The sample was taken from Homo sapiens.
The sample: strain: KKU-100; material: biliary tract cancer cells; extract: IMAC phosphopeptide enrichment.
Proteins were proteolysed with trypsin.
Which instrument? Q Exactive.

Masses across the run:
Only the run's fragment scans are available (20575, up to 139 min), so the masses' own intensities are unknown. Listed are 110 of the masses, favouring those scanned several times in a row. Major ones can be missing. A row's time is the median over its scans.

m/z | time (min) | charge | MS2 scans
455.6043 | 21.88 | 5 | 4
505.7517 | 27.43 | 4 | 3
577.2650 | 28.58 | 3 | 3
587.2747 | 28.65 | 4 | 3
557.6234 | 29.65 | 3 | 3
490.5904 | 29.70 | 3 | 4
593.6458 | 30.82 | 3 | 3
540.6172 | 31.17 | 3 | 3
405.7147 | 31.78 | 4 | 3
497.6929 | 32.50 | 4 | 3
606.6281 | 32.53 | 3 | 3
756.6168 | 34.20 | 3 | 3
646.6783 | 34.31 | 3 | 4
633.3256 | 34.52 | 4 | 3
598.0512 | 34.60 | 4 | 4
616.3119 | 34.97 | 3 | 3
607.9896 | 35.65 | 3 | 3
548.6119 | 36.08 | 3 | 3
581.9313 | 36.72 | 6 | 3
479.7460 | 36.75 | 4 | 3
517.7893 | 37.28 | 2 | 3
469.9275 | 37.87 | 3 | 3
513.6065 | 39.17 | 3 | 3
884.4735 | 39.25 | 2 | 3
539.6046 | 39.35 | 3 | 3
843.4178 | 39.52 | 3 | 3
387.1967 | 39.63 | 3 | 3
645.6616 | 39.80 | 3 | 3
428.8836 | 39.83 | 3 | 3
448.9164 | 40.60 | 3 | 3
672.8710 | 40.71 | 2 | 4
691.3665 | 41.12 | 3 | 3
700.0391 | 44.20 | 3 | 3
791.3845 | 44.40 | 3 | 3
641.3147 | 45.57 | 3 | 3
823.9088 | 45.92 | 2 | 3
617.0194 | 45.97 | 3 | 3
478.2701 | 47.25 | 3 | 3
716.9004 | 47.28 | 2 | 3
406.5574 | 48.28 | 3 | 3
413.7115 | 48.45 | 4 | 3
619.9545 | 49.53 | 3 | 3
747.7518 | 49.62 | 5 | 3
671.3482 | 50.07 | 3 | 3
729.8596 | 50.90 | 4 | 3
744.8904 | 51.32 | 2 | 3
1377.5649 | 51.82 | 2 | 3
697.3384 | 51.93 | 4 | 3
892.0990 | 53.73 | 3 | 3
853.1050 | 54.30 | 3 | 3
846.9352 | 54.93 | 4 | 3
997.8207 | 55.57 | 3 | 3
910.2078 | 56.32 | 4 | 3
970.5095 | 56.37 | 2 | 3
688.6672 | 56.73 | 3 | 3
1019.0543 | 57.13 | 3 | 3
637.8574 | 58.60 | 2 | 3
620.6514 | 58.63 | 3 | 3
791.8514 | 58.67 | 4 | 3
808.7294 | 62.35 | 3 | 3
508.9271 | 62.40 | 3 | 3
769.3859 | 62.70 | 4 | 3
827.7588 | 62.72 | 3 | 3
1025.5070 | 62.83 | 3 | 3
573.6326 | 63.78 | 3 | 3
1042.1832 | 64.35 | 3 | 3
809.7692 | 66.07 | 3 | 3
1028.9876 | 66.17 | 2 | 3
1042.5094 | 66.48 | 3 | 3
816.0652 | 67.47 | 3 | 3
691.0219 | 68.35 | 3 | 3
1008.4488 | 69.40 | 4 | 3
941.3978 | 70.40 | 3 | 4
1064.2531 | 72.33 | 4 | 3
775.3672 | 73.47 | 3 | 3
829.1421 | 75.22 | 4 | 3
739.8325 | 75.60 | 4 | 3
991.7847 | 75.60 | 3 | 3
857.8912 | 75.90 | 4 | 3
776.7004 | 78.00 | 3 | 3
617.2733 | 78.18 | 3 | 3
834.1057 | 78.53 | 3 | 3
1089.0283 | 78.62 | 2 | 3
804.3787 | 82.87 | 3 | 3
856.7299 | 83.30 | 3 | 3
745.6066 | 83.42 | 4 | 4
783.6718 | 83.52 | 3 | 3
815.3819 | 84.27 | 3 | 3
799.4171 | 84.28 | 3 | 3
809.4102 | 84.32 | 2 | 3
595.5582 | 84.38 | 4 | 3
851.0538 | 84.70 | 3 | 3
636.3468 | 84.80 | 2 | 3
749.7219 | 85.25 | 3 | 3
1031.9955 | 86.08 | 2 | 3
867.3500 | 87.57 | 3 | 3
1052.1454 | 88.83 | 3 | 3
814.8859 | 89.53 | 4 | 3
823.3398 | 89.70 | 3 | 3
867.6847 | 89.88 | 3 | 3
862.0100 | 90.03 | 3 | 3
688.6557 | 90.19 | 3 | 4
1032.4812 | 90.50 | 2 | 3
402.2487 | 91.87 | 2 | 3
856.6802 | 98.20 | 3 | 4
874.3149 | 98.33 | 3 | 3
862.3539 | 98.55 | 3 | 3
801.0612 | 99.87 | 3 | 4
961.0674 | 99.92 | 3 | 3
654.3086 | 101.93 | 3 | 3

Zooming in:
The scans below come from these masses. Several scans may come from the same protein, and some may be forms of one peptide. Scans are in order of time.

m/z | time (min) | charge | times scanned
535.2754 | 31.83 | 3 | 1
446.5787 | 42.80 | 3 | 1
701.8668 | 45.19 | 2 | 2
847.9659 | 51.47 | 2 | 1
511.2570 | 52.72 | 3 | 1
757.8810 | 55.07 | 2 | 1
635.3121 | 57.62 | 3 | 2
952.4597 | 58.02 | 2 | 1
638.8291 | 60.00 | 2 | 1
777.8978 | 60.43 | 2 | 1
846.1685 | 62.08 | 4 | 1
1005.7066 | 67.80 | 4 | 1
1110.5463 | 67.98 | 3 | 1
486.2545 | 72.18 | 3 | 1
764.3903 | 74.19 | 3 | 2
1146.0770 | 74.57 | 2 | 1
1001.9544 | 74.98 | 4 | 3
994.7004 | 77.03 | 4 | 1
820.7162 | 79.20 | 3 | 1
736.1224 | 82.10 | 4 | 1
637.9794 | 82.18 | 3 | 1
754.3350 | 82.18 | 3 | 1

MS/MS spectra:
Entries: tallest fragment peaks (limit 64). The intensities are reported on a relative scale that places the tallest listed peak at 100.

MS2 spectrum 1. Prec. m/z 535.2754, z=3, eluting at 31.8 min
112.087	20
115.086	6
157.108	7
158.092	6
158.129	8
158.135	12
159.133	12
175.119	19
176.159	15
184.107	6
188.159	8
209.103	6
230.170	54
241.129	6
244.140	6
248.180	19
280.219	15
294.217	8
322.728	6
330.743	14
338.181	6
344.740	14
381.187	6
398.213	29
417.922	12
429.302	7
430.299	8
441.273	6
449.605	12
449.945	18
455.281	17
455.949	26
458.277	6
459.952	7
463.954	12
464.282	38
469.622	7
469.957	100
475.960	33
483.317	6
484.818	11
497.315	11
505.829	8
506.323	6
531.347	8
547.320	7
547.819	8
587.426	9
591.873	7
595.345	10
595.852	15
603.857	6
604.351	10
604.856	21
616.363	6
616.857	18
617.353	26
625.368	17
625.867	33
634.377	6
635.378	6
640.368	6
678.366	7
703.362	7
Assigned peaks: y1 at 175.12, b1 at 587.43, b1++ at 294.22, y1-H2O at 157.11, y1-NH3 at 158.09, y2-H3PO4 at 244.14, y4-H3PO4 at 398.21, b5-H3PO4++ at 505.83, imm. R-NH3 at 112.09, tag ion at 230.17
Ranking: {"[+229.1629]-K[+229.1629]T[+79.9663]PSRPGS[+79.9663]R": "45%", "[+229.1629]-K[+229.1629]TPS[+79.9663]RPGS[+79.9663]R": "45%"}
Same sequence; the site is what is uncertain.

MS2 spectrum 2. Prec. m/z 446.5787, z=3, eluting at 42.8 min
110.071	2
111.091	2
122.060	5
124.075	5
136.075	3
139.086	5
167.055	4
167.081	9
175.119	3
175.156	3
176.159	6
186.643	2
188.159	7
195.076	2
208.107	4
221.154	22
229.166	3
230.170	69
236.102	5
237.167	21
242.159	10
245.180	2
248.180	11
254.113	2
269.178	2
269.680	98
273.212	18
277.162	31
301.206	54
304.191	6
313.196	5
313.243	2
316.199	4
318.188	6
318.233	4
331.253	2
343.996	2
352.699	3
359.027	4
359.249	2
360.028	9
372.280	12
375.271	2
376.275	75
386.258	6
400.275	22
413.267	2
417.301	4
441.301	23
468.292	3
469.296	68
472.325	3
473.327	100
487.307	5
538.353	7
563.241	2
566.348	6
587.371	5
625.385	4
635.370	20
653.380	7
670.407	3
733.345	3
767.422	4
Assigned peaks: y1 at 376.28, b1 at 301.21, b3 at 469.30, b4 at 566.35, b5 at 653.38, y1-NH3 at 359.25, y4-H3PO4 at 587.37, b5-H2O at 635.37, a1 at 273.21, a3 at 441.30, a4 at 538.35, a5 at 625.39, tag ion at 230.17
Ranking: {"[+229.1629]-APAPSAS[+79.9663]AK[+229.1629]": "55%", "[+229.1629]-APAPS[+79.9663]ASAK[+229.1629]": "25%", "[+229.1629]-AVSPS[+79.9663]NPK[+229.1629]": "15%"}

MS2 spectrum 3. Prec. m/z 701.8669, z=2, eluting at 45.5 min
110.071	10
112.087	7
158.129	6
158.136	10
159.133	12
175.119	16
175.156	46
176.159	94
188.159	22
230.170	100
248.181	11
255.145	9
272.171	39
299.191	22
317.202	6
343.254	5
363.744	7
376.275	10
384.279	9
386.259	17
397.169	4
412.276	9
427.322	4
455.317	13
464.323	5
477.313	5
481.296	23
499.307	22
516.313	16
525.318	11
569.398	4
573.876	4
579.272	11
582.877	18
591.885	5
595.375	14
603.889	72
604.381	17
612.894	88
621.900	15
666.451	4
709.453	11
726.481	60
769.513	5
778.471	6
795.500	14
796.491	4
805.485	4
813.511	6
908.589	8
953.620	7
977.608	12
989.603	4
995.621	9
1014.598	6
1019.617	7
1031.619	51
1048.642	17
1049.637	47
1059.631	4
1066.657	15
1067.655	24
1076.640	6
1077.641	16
Assigned peaks: y1 at 376.28, y4 at 726.48, y4++ at 363.74, b1 at 397.17, y2-H2O at 455.32, y4-NH3 at 709.45, y6-H3PO4 at 908.59, b3-H3PO4 at 579.27, imm. R-NH3 at 112.09, tag ion at 230.17
Ranking: {"[+229.1629]-S[+79.9663]S[+79.9663]LRPPK[+229.1629]": "20%", "[+229.1629]-S[+79.9663]S[+79.9663]LPRPK[+229.1629]": "10%", "something unlisted": "70%"}
Two adjacent residues could be the other way round.

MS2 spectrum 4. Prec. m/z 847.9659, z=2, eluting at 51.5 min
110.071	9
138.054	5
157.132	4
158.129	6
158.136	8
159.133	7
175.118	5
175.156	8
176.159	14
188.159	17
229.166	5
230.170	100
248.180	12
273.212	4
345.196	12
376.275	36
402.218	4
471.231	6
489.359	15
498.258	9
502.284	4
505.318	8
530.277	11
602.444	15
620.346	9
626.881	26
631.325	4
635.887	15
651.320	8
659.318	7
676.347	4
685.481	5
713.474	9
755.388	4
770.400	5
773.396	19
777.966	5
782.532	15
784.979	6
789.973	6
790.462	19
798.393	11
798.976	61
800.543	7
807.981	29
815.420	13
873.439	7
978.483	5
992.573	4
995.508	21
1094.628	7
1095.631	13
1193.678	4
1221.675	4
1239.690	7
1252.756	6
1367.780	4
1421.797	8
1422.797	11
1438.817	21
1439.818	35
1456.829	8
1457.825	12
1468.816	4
Assigned peaks: y1 at 376.28, y2 at 489.36, y3 at 602.44, b1 at 345.20, b2 at 402.22, b3 at 530.28, b4 at 659.32, b5 at 815.42, y4-H3PO4 at 685.48, y5-H3PO4 at 782.53, y9-H3PO4 at 1252.76, y9-H3PO4++ at 626.88, b5-NH3 at 798.39, b7-H3PO4 at 995.51, b7-H3PO4++ at 498.26, b9-H3PO4 at 1221.68, b9-H2O++ at 651.32, a3 at 502.28, a4 at 631.33, parent-H3PO4++ at 798.98, internal GQER at 471.23, tag ion at 230.17
Ranking: {"[+229.1629]-DGQERPT[+79.9663]ILK[+229.1629]": "99%"}

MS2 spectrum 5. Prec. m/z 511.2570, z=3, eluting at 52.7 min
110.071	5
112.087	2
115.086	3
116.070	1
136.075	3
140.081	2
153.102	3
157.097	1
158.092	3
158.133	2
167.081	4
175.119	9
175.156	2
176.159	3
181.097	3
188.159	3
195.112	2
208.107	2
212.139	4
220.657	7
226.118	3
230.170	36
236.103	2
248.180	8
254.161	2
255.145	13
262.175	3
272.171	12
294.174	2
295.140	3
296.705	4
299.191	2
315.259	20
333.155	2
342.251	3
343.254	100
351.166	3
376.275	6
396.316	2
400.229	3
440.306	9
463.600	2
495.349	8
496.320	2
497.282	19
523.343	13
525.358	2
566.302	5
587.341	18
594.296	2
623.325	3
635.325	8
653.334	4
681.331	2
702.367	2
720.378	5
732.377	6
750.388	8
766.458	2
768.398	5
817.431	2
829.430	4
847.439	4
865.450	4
Assigned peaks: y1 at 175.12, y2 at 272.17, y3 at 400.23, y4 at 497.28, b1 at 343.25, b2 at 440.31, b3 at 587.34, y1-NH3 at 158.09, y2-H2O at 254.16, y2-NH3 at 255.15, y5-H3PO4 at 566.30, y6-H3PO4 at 653.33, y7-H3PO4 at 750.39, y8-H3PO4 at 847.44, b3-CH4SO at 523.34, a1 at 315.26, internal PP at 195.11, internal PQ at 226.12, imm. R-NH3 at 112.09, tag ion at 230.17
Ranking: {"[+229.1629]-IPM[+15.9949]PPSS[+79.9663]PQPR": "95%"}

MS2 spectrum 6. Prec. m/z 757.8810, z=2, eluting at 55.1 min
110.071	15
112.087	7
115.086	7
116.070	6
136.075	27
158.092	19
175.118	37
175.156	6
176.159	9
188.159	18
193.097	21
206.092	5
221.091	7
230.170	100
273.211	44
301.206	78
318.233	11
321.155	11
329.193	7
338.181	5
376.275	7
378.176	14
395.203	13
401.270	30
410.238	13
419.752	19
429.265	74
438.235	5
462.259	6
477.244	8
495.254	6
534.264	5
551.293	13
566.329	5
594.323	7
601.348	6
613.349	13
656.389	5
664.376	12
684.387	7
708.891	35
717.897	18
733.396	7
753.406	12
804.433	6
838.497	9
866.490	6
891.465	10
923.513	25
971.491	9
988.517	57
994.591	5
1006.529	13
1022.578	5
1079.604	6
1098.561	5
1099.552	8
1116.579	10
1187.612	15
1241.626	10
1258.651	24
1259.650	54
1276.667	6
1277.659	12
Assigned peaks: y1 at 175.12, y2 at 338.18, y3 at 395.20, y5 at 551.29, y6 at 664.38, b1 at 301.21, b2 at 429.27, b4 at 613.35, b5 at 684.39, y1-NH3 at 158.09, y2-NH3 at 321.16, y3-NH3 at 378.18, y4-NH3 at 477.24, y5-NH3 at 534.26, y7-H3PO4 at 733.40, y8-H3PO4 at 804.43, y9-H3PO4 at 891.47, y10-H3PO4 at 988.52, y11-H3PO4 at 1116.58, b6-H3PO4 at 753.41, b7-H3PO4 at 866.49, b8-H3PO4 at 923.51, b9-H3PO4 at 1022.58, b10-H3PO4 at 1079.60, a1 at 273.21, a2 at 401.27, a5 at 656.39, parent-H3PO4++ at 708.89, internal GY-CO at 193.10, internal GY at 221.09, imm. R-NH3 at 112.09, imm. Y at 136.08, tag ion at 230.17
Ranking: {"[+229.1629]-AQPSAS[+79.9663]LGVGYR": "99%"}

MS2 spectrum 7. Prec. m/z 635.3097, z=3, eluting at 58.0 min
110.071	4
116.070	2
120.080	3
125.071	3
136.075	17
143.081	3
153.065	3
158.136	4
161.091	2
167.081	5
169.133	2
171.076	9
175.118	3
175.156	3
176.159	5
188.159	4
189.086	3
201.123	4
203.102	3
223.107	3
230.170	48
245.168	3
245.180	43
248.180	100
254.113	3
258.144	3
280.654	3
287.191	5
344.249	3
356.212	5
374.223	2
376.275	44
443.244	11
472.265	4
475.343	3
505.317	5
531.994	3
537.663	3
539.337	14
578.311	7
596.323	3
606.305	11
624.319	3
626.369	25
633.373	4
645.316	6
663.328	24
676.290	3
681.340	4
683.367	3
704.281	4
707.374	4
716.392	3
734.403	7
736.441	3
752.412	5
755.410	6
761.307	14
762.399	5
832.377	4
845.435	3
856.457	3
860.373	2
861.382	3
Assigned peaks: y1 at 376.28, y2 at 539.34, y3 at 626.37, y4 at 755.41, y5 at 856.46, b1 at 287.19, b2 at 374.22, b4 at 704.28, b5 at 761.31, b6 at 860.37, b2-H2O at 356.21, b3-H3PO4 at 443.24, b4-H3PO4 at 606.31, b5-H3PO4 at 663.33, b6-H3PO4 at 762.40, a4 at 676.29, a6 at 832.38, internal GVT at 258.14, imm. Y at 136.08, tag ion at 230.17
Ranking: {"[+229.1629]-GSS[+79.9663]YGVTSTESYK[+229.1629]": "85%", "[+229.1629]-GS[+79.9663]SYGVTSTESYK[+229.1629]": "10%"}
Same sequence; the site is what is uncertain.

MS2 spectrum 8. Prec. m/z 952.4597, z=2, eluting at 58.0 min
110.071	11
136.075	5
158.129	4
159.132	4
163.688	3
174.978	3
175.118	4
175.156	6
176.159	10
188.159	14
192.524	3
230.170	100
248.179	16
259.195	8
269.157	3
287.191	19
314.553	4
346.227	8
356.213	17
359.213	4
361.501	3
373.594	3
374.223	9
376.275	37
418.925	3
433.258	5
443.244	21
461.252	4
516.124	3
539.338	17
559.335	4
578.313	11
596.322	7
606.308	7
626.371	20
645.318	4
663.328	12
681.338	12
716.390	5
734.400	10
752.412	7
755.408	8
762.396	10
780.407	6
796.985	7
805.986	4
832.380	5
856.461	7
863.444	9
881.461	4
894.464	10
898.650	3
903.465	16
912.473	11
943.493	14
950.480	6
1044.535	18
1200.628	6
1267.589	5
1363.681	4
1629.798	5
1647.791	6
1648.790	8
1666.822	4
The same neutral mass as scan 7, in a different charge state and at about the same time. Recurring here: that scan's b1, b2, y1, y2, y3, y4 and y5.
Assigned peaks: y1 at 376.28, y2 at 539.34, y3 at 626.37, y4 at 755.41, y5 at 856.46, y6 at 943.49, y7 at 1044.54, y9 at 1200.63, y10 at 1363.68, b1 at 287.19, b2 at 374.22, b2-H2O at 356.21, b3-H3PO4 at 443.24, b4-H3PO4 at 606.31, b5-H3PO4 at 663.33, b6-H3PO4 at 762.40, b7-H3PO4 at 863.44, b8-H3PO4 at 950.48, b11-H3PO4 at 1267.59, a1 at 259.20, a2 at 346.23, parent-H3PO4++ at 903.47, imm. Y at 136.08, tag ion at 230.17
Ranking: {"[+229.1629]-GSS[+79.9663]YGVTSTESYK[+229.1629]": "90%", "[+229.1629]-GS[+79.9663]SYGVTSTESYK[+229.1629]": "10%"}
Same sequence; the site is what is uncertain.

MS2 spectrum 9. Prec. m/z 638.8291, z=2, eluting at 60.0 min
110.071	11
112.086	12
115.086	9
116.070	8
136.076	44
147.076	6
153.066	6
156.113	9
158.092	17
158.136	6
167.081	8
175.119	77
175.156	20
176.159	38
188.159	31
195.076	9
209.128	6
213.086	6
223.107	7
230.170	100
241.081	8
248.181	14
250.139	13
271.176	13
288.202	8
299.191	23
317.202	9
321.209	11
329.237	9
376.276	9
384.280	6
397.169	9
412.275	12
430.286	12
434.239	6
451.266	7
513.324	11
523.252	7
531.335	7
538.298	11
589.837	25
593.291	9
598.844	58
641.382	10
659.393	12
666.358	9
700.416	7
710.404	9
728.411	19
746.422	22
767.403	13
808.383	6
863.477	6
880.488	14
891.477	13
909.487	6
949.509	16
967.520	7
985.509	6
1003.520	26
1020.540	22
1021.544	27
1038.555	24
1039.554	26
Assigned peaks: y1 at 175.12, y2 at 288.20, y3 at 451.27, y4 at 538.30, y5 at 666.36, y6 at 767.40, y7 at 880.49, b1 at 397.17, y1-NH3 at 158.09, y2-NH3 at 271.18, y3-NH3 at 434.24, b2-H3PO4 at 412.28, b3-H3PO4 at 513.32, b3-H2O at 593.29, b4-H3PO4 at 641.38, b5-H3PO4 at 728.41, b5-H2O at 808.38, b6-H3PO4 at 891.48, parent-H3PO4++ at 589.84, imm. R-NH3 at 112.09, imm. Y at 136.08, tag ion at 230.17
Ranking: {"[+229.1629]-S[+79.9663]LTQSYLR": "99%"}

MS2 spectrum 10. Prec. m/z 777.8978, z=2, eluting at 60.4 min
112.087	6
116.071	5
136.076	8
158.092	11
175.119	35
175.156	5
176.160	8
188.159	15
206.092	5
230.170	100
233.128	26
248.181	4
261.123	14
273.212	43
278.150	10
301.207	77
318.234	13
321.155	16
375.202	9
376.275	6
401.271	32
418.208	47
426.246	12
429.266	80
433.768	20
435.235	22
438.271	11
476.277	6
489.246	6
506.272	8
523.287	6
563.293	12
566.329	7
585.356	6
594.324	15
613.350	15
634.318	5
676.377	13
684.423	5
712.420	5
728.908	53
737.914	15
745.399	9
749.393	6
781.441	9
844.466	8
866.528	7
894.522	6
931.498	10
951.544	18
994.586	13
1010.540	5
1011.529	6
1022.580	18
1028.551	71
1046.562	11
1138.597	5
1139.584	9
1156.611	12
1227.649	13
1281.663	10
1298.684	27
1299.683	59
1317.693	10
Assigned peaks: y1 at 175.12, y3 at 435.24, y4 at 506.27, y5 at 563.29, y6 at 676.38, b1 at 301.21, b2 at 429.27, b4 at 613.35, b5 at 712.42, y1-NH3 at 158.09, y2-NH3 at 321.16, y3-NH3 at 418.21, y4-NH3 at 489.25, y7-H3PO4 at 745.40, y8-H3PO4 at 844.47, y9-H3PO4 at 931.50, y10-H3PO4 at 1028.55, y11-H3PO4 at 1156.61, b6-H3PO4 at 781.44, b7-H3PO4 at 894.52, b8-H3PO4 at 951.54, b9-H3PO4 at 1022.58, a1 at 273.21, a2 at 401.27, a4 at 585.36, a5 at 684.42, parent-H3PO4++ at 728.91, internal PY-CO at 233.13, internal PY at 261.12, imm. R-NH3 at 112.09, imm. Y at 136.08, tag ion at 230.17
Ranking: {"[+229.1629]-AQPSVS[+79.9663]LGAPYR": "99%"}

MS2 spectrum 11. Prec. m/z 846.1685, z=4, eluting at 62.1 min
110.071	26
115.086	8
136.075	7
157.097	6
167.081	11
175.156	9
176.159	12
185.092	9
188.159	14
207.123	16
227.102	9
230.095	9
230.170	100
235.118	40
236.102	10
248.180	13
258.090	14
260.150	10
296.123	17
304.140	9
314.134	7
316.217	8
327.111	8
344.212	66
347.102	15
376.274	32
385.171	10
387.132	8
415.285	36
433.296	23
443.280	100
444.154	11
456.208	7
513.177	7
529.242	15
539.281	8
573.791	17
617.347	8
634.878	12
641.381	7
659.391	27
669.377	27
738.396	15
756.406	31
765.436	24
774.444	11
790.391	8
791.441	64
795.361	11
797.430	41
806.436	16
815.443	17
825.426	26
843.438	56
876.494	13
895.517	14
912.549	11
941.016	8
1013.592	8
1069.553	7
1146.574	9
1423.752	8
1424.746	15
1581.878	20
Assigned peaks: y1 at 376.27, y2 at 433.30, y4 at 659.39, y6 at 912.55, y7 at 1013.59, y10++ at 634.88, y13 at 1581.88, y13++ at 791.44, y15++ at 876.49, y16++ at 941.02, y18++ at 1069.55, b1 at 344.21, b2 at 443.28, b4 at 669.38, b5 at 756.41, b6 at 843.44, b8++ at 539.28, y4-H2O at 641.38, y6-NH3 at 895.52, b5-H2O at 738.40, b6-H2O at 825.43, b9-H3PO4 at 1146.57, b9-H3PO4++ at 573.79, b13-H3PO4++ at 795.36, a1 at 316.22, a2 at 415.29, a6 at 815.44, internal SP-CO at 157.10, internal SP-H2O at 167.08, internal SP at 185.09, internal PH-CO at 207.12, internal PE at 227.10, internal PC[+57.0215]-CO at 230.10, internal PH at 235.12, internal PC[+57.0215] at 258.09, internal PES-H2O at 296.12, internal PES at 314.13, internal C[+57.0215]EG at 347.10, internal PSEA at 385.17, internal PC[+57.0215]E at 387.13, internal PC[+57.0215]EG at 444.15, internal PSEAA at 456.21, imm. H at 110.07, tag ion at 230.17
Ranking: {"[+229.1629]-NVPESSPHS[+79.9663]PC[+57.0215]EGLPSEAALTPRPEGK[+229.1629]": "98%"}

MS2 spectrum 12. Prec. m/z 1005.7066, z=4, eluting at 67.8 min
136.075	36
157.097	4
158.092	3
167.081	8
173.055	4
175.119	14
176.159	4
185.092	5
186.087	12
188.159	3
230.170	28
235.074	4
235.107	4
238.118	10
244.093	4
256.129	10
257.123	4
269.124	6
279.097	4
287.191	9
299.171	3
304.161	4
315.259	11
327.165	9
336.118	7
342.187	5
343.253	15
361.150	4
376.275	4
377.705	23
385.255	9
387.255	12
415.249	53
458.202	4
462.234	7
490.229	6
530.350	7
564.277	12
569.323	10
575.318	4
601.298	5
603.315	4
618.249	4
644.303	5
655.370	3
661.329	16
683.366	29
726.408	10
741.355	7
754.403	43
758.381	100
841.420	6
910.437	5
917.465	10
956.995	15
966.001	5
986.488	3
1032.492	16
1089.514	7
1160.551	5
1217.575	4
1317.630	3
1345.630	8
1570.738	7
Assigned peaks: y1 at 175.12, y2 at 304.16, y4 at 564.28, y5 at 661.33, y6 at 758.38, b1 at 287.19, b2 at 415.25, b4 at 569.32, b5 at 683.37, b6 at 754.40, b7 at 917.47, b8 at 1032.49, b9 at 1089.51, b10 at 1160.55, b11 at 1217.58, b12 at 1345.63, y1-NH3 at 158.09, y5-NH3 at 644.30, y6-NH3 at 741.36, y7-H3PO4 at 841.42, a2 at 387.26, a5 at 655.37, a6 at 726.41, a12 at 1317.63, internal PS-CO at 157.10, internal PS-H2O at 167.08, internal DG at 173.06, internal PS at 185.09, internal NA at 186.09, internal SM[+15.9949] at 235.07, internal AY at 235.11, internal PSA-H2O at 238.12, internal DGA at 244.09, internal PSA at 256.13, internal AGQ at 257.12, internal PGN at 269.12, internal YD at 279.10, internal GAVA at 299.17, internal PSAA at 327.17, internal YDG at 336.12, internal PSAAY at 490.23, internal PSAAYL at 603.32, internal PGNAYD at 618.25, imm. Y at 136.08, tag ion at 230.17
Ranking: {"[+229.1629]-GQPGNAYDGAGQPSAAYLSM[+15.9949]SQGAVANANST[+79.9663]PPPYER": "80%", "[+229.1629]-GQPGNAYDGAGQPSAAYLSM[+15.9949]SQGAVANANS[+79.9663]TPPPYER": "5%", "something unlisted": "15%"}
Same sequence; the site is what is uncertain.

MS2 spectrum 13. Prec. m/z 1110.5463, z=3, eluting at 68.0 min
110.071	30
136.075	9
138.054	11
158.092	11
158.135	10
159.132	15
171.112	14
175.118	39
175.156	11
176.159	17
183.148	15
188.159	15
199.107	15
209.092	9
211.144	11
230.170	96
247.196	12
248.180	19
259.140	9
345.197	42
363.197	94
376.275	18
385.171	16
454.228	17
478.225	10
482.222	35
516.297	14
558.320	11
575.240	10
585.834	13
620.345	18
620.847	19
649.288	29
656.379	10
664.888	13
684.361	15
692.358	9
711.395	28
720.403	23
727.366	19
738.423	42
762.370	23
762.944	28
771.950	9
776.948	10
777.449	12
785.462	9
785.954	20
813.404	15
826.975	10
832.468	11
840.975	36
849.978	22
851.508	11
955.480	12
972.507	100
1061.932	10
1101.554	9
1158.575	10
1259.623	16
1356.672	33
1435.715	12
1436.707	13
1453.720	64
Assigned peaks: y1 at 175.12, y3 at 363.20, y4 at 478.23, y6 at 649.29, y7 at 762.37, y9 at 972.51, y10 at 1101.55, y11 at 1158.58, y12 at 1259.62, y13 at 1356.67, y14 at 1453.72, y14++ at 727.37, b1 at 345.20, b3 at 558.32, y1-NH3 at 158.09, y2-NH3 at 259.14, y5-NH3 at 575.24, y9-NH3 at 955.48, y14-H2O at 1435.72, b5-H3PO4 at 684.36, b6-H3PO4 at 813.40, b7-H3PO4++ at 585.83, internal LG at 171.11, internal PL-CO at 183.15, internal PT at 199.11, internal PL at 211.14, internal PTGE at 385.17, internal PPTGE at 482.22, tag ion at 230.17, y14-H2O iso1 at 1436.71
Ranking: {"[+229.1629]-DGRGS[+79.9663]EK[+229.1629]SVT[+79.9663]IQPPTGEPLLGNDSTR": "50%", "[+229.1629]-DGRGS[+79.9663]EK[+229.1629]S[+79.9663]VTIQPPTGEPLLGNDSTR": "45%"}
Same sequence; the site is what is uncertain.

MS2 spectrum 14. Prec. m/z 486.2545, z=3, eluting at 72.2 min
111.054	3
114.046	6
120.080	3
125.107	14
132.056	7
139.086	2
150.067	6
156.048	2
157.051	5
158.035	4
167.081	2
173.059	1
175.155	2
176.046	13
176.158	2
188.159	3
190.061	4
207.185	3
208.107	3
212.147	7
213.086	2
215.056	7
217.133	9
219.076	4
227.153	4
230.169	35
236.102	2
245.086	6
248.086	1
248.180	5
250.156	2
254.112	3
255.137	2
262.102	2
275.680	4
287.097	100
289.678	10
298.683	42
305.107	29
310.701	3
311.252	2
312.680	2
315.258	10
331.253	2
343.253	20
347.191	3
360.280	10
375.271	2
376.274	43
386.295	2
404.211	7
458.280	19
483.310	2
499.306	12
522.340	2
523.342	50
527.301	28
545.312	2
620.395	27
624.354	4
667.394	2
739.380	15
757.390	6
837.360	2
Assigned peaks: y1 at 376.27, y2 at 523.34, y3 at 620.40, y3++ at 310.70, b1 at 343.25, b2 at 458.28, b5 at 837.36, b3-H3PO4 at 527.30, b4-H3PO4 at 624.35, b5-H3PO4 at 739.38, a1 at 315.26, imm. F at 120.08, tag ion at 230.17
Ranking: {"[+229.1629]-LDS[+79.9663]PDPFK[+229.1629]": "99%"}

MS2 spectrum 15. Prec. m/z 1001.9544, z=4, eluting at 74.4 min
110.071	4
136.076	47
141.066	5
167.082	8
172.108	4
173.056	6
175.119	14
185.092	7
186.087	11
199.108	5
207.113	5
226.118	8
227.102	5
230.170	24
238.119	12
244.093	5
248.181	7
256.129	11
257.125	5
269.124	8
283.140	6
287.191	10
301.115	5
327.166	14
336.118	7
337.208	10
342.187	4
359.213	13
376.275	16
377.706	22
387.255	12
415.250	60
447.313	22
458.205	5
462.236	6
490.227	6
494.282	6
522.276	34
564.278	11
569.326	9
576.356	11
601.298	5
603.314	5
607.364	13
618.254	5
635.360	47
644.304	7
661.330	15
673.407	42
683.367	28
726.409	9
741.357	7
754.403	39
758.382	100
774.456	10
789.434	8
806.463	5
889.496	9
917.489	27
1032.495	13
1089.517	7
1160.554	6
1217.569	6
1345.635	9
Assigned peaks: y1 at 175.12, y4 at 564.28, y5 at 661.33, y6 at 758.38, b1 at 287.19, b2 at 415.25, b4 at 569.33, b5 at 683.37, b6 at 754.40, b8 at 1032.50, b9 at 1089.52, b10 at 1160.55, b11 at 1217.57, b12 at 1345.64, y5-NH3 at 644.30, y6-NH3 at 741.36, a2 at 387.26, a6 at 726.41, internal PS-H2O at 167.08, internal DG at 173.06, internal PS at 185.09, internal NA at 186.09, internal QP at 226.12, internal PSA-H2O at 238.12, internal DGA at 244.09, internal PSA at 256.13, internal AGQ at 257.13, internal PGN at 269.12, internal QPG at 283.14, internal DGAG at 301.12, internal PSAA at 327.17, internal YDG at 336.12, internal PSAAY at 490.23, internal PSAAYL at 603.31, internal PGNAYD at 618.25, imm. Y at 136.08, tag ion at 230.17
Ranking: {"[+229.1629]-GQPGNAYDGAGQPSAAYLSMSQGAVANANST[+79.9663]PPPYER via the M+1 peak": "35%", "[+229.1629]-GQPGNAYDGAGQPSAAYLSMSQGAVANANS[+79.9663]TPPPYER via the M+1 peak": "25%", "[+229.1629]-GQPGNAYDGAGQPSAAY[+79.9663]LSMSQGAVANANSTPPPYER via the M+1 peak": "10%", "[+229.1629]-GQPGNAYDGAGQPS[+79.9663]AAYLSMSQGAVANANSTPPPYER via the M+1 peak": "5%", "something unlisted": "25%"}
Same sequence; the site is what is uncertain.

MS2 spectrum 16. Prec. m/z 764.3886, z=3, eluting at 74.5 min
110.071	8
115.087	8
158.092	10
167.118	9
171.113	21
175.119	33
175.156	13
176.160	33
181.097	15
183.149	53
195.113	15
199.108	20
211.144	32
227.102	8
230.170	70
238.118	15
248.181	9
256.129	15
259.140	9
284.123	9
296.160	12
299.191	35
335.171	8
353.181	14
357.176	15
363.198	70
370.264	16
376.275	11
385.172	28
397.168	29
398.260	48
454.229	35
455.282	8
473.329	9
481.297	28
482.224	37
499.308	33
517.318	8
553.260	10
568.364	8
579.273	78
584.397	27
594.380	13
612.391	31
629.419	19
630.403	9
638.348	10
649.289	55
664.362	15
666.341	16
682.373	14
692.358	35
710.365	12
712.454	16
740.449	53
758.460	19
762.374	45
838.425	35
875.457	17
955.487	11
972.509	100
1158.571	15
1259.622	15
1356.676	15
Assigned peaks: y1 at 175.12, y3 at 363.20, y6 at 649.29, y7 at 762.37, y8 at 875.46, y9 at 972.51, y11 at 1158.57, y12 at 1259.62, y13 at 1356.68, b1 at 397.17, b4 at 710.37, b5 at 838.43, y1-NH3 at 158.09, y2-NH3 at 259.14, y9-NH3 at 955.49, b2-H3PO4 at 398.26, b3-H3PO4 at 499.31, b3-H2O at 579.27, b4-H3PO4 at 612.39, b4-H2O at 692.36, b5-H3PO4 at 740.45, a4 at 682.37, internal PP-CO at 167.12, internal LG at 171.11, internal PT-H2O at 181.10, internal PL-CO at 183.15, internal PP at 195.11, internal PT at 199.11, internal PL at 211.14, internal EP at 227.10, internal PTG-H2O at 238.12, internal PTG at 256.13, internal GEP at 284.12, internal PPT at 296.16, internal PPTG at 353.18, internal PTGE at 385.17, internal PPTGE at 482.22, tag ion at 230.17
Ranking: {"[+229.1629]-S[+79.9663]VTIQPPTGEPLLGNDSTR": "99%"}

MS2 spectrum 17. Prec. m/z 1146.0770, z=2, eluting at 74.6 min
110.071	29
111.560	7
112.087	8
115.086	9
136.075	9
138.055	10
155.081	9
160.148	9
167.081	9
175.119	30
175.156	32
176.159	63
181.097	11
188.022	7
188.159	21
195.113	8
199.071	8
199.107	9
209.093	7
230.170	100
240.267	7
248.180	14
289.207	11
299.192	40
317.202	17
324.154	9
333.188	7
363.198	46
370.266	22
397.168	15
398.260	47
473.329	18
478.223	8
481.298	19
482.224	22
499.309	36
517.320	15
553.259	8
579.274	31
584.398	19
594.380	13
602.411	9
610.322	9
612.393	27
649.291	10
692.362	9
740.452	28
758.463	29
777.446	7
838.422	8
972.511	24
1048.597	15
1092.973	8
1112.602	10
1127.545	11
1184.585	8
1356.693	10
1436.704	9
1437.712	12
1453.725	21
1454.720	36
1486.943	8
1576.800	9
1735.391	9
Same neutral mass as scan 16, at another charge and at about the same time. Shared peaks include scan 16's b1, b5, y1, y3, y6 and y9.
Assigned peaks: y1 at 175.12, y3 at 363.20, y4 at 478.22, y6 at 649.29, y9 at 972.51, y14 at 1453.73, b1 at 397.17, b5 at 838.42, y14-NH3 at 1436.70, b2-H3PO4 at 398.26, b3-H3PO4 at 499.31, b3-H2O at 579.27, b4-H3PO4 at 612.39, b4-H2O at 692.36, b5-H3PO4 at 740.45, internal PPTGE at 482.22, internal PLLGND at 610.32, imm. R-NH3 at 112.09, tag ion at 230.17, y14-NH3 iso1 at 1437.71, y14 iso1 at 1454.72
Ranking: {"[+229.1629]-S[+79.9663]VTIQPPTGEPLLGNDSTR": "99%"}

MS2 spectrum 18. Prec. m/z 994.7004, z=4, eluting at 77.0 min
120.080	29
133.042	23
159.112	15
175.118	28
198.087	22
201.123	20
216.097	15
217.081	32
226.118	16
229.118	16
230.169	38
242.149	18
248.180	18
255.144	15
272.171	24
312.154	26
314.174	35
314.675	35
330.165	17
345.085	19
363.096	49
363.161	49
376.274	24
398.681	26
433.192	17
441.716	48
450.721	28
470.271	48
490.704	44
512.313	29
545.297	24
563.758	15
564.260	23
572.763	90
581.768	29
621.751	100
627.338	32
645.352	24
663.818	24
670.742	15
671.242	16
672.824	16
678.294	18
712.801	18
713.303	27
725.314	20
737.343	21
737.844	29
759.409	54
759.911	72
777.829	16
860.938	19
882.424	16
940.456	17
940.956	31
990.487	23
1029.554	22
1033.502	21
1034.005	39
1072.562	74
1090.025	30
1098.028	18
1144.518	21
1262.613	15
Assigned peaks: y1 at 175.12, y2 at 272.17, y4 at 470.27, y6+++ at 255.14, y9++ at 545.30, y11++ at 645.35, y13++ at 759.41, y16++ at 940.46, y18++ at 1033.50, b4 at 725.31, b4++ at 363.16, b5++ at 398.68, b9++ at 670.74, y9-NH3 at 1072.56, b3-H3PO4 at 512.31, b4-H3PO4 at 627.34, b4-H3PO4++ at 314.17, b6-H3PO4++ at 433.19, b7-H3PO4++ at 490.70, b9-H3PO4++ at 621.75, b10-H3PO4++ at 678.29, internal QS-H2O at 198.09, internal IS at 201.12, internal QS at 216.10, internal SE at 217.08, internal PQ at 226.12, internal DI at 229.12, internal IQ at 242.15, internal ISE-H2O at 312.15, internal ISE at 330.17, internal C[+57.0215]SD-H2O at 345.09, internal C[+57.0215]SD at 363.10, imm. F at 120.08, imm. C(cam) at 133.04, tag ion at 230.17, b9++ iso1 at 671.24, y13++ iso1 at 759.91, y16++ iso1 at 940.96, y18++ iso1 at 1034.01
Ranking: {"[+229.1629]-RGS[+79.9663]DAS[+79.9663]DFDISEIQSVC[+57.0215]SDVETVPQTHRPTPR": "98%"}

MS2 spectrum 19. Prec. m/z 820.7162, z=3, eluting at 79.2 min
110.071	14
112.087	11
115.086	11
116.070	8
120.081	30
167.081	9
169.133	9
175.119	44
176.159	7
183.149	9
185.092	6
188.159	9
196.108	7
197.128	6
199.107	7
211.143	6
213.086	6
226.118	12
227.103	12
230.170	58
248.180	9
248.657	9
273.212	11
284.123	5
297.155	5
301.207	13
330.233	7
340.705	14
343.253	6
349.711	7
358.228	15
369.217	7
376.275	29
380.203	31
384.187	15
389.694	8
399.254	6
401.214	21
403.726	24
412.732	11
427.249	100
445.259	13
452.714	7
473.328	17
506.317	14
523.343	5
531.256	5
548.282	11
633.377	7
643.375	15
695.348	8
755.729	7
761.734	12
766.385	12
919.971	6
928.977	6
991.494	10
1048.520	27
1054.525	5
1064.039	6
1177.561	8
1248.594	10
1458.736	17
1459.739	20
Assigned peaks: y1 at 175.12, y3 at 401.21, y4 at 548.28, y5 at 695.35, y6 at 766.39, y8 at 991.49, y9 at 1048.52, y10 at 1177.56, y11 at 1248.59, y13 at 1458.74, b1 at 301.21, b2 at 358.23, b5++ at 389.69, y3-NH3 at 384.19, y4-NH3 at 531.26, b3-H3PO4 at 427.25, b5-H3PO4++ at 340.71, b6-H3PO4++ at 369.22, b7-H3PO4++ at 452.71, a1 at 273.21, a2 at 330.23, internal PL-CO at 183.15, internal PE-CO at 199.11, internal PL at 211.14, internal PQ at 226.12, internal PE at 227.10, internal EGP at 284.12, internal PQA at 297.16, imm. R-NH3 at 112.09, imm. F at 120.08, tag ion at 230.17, y13 iso1 at 1459.74
Ranking: {"[+229.1629]-AGS[+79.9663]PRGS[+79.9663]PLAEGPQAFFPER": "99%"}

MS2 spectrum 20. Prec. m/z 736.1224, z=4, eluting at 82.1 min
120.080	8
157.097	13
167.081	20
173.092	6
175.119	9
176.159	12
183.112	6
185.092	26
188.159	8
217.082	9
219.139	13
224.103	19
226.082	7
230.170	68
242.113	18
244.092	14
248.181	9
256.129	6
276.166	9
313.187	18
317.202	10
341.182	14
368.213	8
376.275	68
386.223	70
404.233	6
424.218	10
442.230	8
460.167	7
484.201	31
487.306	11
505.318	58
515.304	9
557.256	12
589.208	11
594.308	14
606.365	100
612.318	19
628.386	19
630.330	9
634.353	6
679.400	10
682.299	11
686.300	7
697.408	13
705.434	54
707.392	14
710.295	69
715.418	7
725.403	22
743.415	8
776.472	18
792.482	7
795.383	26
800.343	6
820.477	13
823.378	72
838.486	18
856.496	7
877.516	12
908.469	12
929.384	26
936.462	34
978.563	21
Assigned peaks: y1 at 376.28, y2 at 505.32, y3 at 606.37, y4 at 705.43, y5 at 776.47, y6 at 877.52, y7 at 978.56, b1 at 317.20, b2 at 484.20, b4 at 710.30, b5 at 823.38, b6 at 936.46, y2-H2O at 487.31, b2-H3PO4 at 386.22, b4-H3PO4 at 612.32, b5-H3PO4 at 725.40, b6-H3PO4 at 838.49, a4 at 682.30, a5 at 795.38, a6 at 908.47, internal GV at 157.10, internal PS-H2O at 167.08, internal TA at 173.09, internal PS at 185.09, internal TD at 217.08, internal PSG-H2O at 224.10, internal EN-H2O at 226.08, internal PSG at 242.11, internal EN at 244.09, internal PSGV at 341.18, internal PSGVT at 442.23, internal TDEN at 460.17, internal PSGVTD at 557.26, tag ion at 230.17
Ranking: {"[+229.1629]-SS[+79.9663]PELLPSGVTDENEVTTAVTEK[+229.1629]": "98%"}

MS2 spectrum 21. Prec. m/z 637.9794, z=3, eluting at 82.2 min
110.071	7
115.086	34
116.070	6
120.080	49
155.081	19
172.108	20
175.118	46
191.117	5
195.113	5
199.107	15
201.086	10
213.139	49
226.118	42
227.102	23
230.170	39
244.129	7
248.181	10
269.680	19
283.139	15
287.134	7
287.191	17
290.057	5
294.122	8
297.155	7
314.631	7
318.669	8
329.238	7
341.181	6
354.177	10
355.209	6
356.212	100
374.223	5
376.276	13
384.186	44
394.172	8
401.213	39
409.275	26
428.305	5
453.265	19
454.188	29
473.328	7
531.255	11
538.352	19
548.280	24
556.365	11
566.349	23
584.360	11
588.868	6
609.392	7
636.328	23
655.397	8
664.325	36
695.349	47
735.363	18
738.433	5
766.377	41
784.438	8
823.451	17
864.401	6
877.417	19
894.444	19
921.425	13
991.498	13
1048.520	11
Compared with scan 19, the neutral mass is about 548.21 Da lighter. Shared peaks include that scan's y1, y3, y4, y5, y8 and y9.
Assigned peaks: y1 at 175.12, y3 at 401.21, y4 at 548.28, y5 at 695.35, y7 at 894.44, y8 at 991.50, y9 at 1048.52, b1 at 287.19, b2 at 454.19, b4 at 664.33, b5 at 735.36, b6 at 864.40, b7 at 921.43, y2-NH3 at 287.13, y3-NH3 at 384.19, y4-NH3 at 531.26, y7-NH3 at 877.42, b2-H3PO4 at 356.21, b3-H3PO4 at 453.27, b4-H3PO4 at 566.35, b7-H3PO4 at 823.45, a4 at 636.33, internal GP at 155.08, internal PE-CO at 199.11, internal AE at 201.09, internal PQ at 226.12, internal PE at 227.10, internal GPQ at 283.14, internal PQA at 297.16, internal GPQA at 354.18, imm. F at 120.08, tag ion at 230.17
Ranking: {"[+229.1629]-GS[+79.9663]PLAEGPQAFFPER": "99%"}

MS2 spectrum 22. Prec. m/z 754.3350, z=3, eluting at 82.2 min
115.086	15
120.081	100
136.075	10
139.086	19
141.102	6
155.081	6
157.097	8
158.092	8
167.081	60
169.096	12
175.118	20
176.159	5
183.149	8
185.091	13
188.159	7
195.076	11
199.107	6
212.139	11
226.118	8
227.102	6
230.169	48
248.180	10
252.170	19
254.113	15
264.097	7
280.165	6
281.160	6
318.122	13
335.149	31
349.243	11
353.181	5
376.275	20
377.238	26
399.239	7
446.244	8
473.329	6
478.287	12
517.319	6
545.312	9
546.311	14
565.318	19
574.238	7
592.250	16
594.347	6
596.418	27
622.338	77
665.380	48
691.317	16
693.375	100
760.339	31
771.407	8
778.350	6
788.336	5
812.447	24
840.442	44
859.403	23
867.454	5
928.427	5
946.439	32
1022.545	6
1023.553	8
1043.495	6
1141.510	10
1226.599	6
Assigned peaks: y1 at 175.12, y2 at 335.15, y4 at 592.25, y5 at 691.32, b1 at 377.24, b2 at 478.29, b3 at 565.32, b4 at 622.34, b5 at 693.38, b6 at 840.44, y1-NH3 at 158.09, y2-NH3 at 318.12, y4-H2O at 574.24, y6-H3PO4 at 760.34, y7-H3PO4 at 859.40, y8-H3PO4 at 946.44, y9-H3PO4 at 1043.50, b8-H3PO4 at 1022.55, a1 at 349.24, a4 at 594.35, a5 at 665.38, a6 at 812.45, internal PS-CO at 157.10, internal PS-H2O at 167.08, internal PS at 185.09, imm. F at 120.08, tag ion at 230.17
Ranking: {"[+229.1629]-FTSGAFLS[+79.9663]PSVS[+79.9663]VQEC[+57.0215]R": "85%", "[+229.1629]-FTSGAFLS[+79.9663]PS[+79.9663]VSVQEC[+57.0215]R": "10%"}
Same sequence; the site is what is uncertain.

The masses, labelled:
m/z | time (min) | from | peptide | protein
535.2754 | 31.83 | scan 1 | [+229.1629]-K[+229.1629]T[+79.9663]PSRPGS[+79.9663]R (site uncertain) | DST
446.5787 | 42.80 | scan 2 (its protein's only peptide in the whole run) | [+229.1629]-APAPSAS[+79.9663]AK[+229.1629] (uncertain) | RCC1L, if the peptide is right (rests on one peptide)
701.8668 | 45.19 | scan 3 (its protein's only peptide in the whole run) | [+229.1629]-S[+79.9663]S[+79.9663]LRPPK[+229.1629] (only a guess) | H1-10-AS1, if the peptide is right (rests on one peptide)
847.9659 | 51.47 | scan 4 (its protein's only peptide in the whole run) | [+229.1629]-DGQERPT[+79.9663]ILK[+229.1629] | SLC22A5 (rests on one peptide)
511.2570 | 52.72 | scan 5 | [+229.1629]-IPM[+15.9949]PPSS[+79.9663]PQPR | PPP1R13L
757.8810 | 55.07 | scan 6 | [+229.1629]-AQPSAS[+79.9663]LGVGYR | RBM14
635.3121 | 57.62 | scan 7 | [+229.1629]-GSS[+79.9663]YGVTSTESYK[+229.1629] (site uncertain) | RBM10
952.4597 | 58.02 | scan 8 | [+229.1629]-GSS[+79.9663]YGVTSTESYK[+229.1629] (site uncertain) | RBM10
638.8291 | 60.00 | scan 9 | [+229.1629]-S[+79.9663]LTQSYLR | NUP98
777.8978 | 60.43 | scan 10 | [+229.1629]-AQPSVS[+79.9663]LGAPYR | RBM14
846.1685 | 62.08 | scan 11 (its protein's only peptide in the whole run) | [+229.1629]-NVPESSPHS[+79.9663]PC[+57.0215]EGLPSEAALTPRPEGK[+229.1629] | ZSWIM8 (rests on one peptide)
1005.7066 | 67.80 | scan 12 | [+229.1629]-GQPGNAYDGAGQPSAAYLSM[+15.9949]SQGAVANANST[+79.9663]PPPYER (site uncertain) | RBM14
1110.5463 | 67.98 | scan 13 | [+229.1629]-DGRGS[+79.9663]EK[+229.1629]SVT[+79.9663]IQPPTGEPLLGNDSTR (site uncertain) | VANGL1
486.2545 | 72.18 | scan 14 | [+229.1629]-LDS[+79.9663]PDPFK[+229.1629] | EPS15
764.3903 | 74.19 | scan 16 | [+229.1629]-S[+79.9663]VTIQPPTGEPLLGNDSTR | VANGL1
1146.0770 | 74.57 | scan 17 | [+229.1629]-S[+79.9663]VTIQPPTGEPLLGNDSTR | VANGL1
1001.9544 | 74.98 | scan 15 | [+229.1629]-GQPGNAYDGAGQPSAAYLSMSQGAVANANST[+79.9663]PPPYER via the M+1 peak (only a guess) | RBM14, if the peptide is right
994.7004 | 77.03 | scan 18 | [+229.1629]-RGS[+79.9663]DAS[+79.9663]DFDISEIQSVC[+57.0215]SDVETVPQTHRPTPR | DST
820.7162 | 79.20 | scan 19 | [+229.1629]-AGS[+79.9663]PRGS[+79.9663]PLAEGPQAFFPER | PPP1R13L
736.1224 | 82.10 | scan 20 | [+229.1629]-SS[+79.9663]PELLPSGVTDENEVTTAVTEK[+229.1629] | EPS15
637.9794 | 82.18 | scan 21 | [+229.1629]-GS[+79.9663]PLAEGPQAFFPER | PPP1R13L
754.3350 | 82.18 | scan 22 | [+229.1629]-FTSGAFLS[+79.9663]PSVS[+79.9663]VQEC[+57.0215]R (site uncertain) | NUP98

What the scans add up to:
- Scans 1 and 18: 2 peptides of Dystonin (DST, Q03001). These scans cover residues 7487-7495 and 7508-7539 of its 7570 residues.
- Scans 5, 19 and 21: 3 peptides of RelA-associated inhibitor (PPP1R13L, Q8WUF5). These scans cover residues 181-200 and 352-362 of its 828 residues.
- Scans 6, 10 and 12: 3 peptides of RNA-binding protein 14 (RBM14, Q96PK6). These scans cover residues 251-262, 275-286 and 542-578 of its 669 residues. Scan 15 may belong here too.
- Scans 9 and 22: 2 peptides of Nuclear pore complex protein Nup98-Nup96 (NUP98, P52948). These scans cover residues 1053-1069 and 1803-1810 of its 1817 residues.
- Scans 13, 16 and 17: 2 peptides of Vang-like protein 1 (VANGL1, Q8TAA9). These scans cover residues 38-63 of its 524 residues.
- Scans 14 and 20: 2 peptides of Epidermal growth factor receptor substrate 15 (EPS15, P42566). These scans cover residues 562-584 and 794-801 of its 896 residues.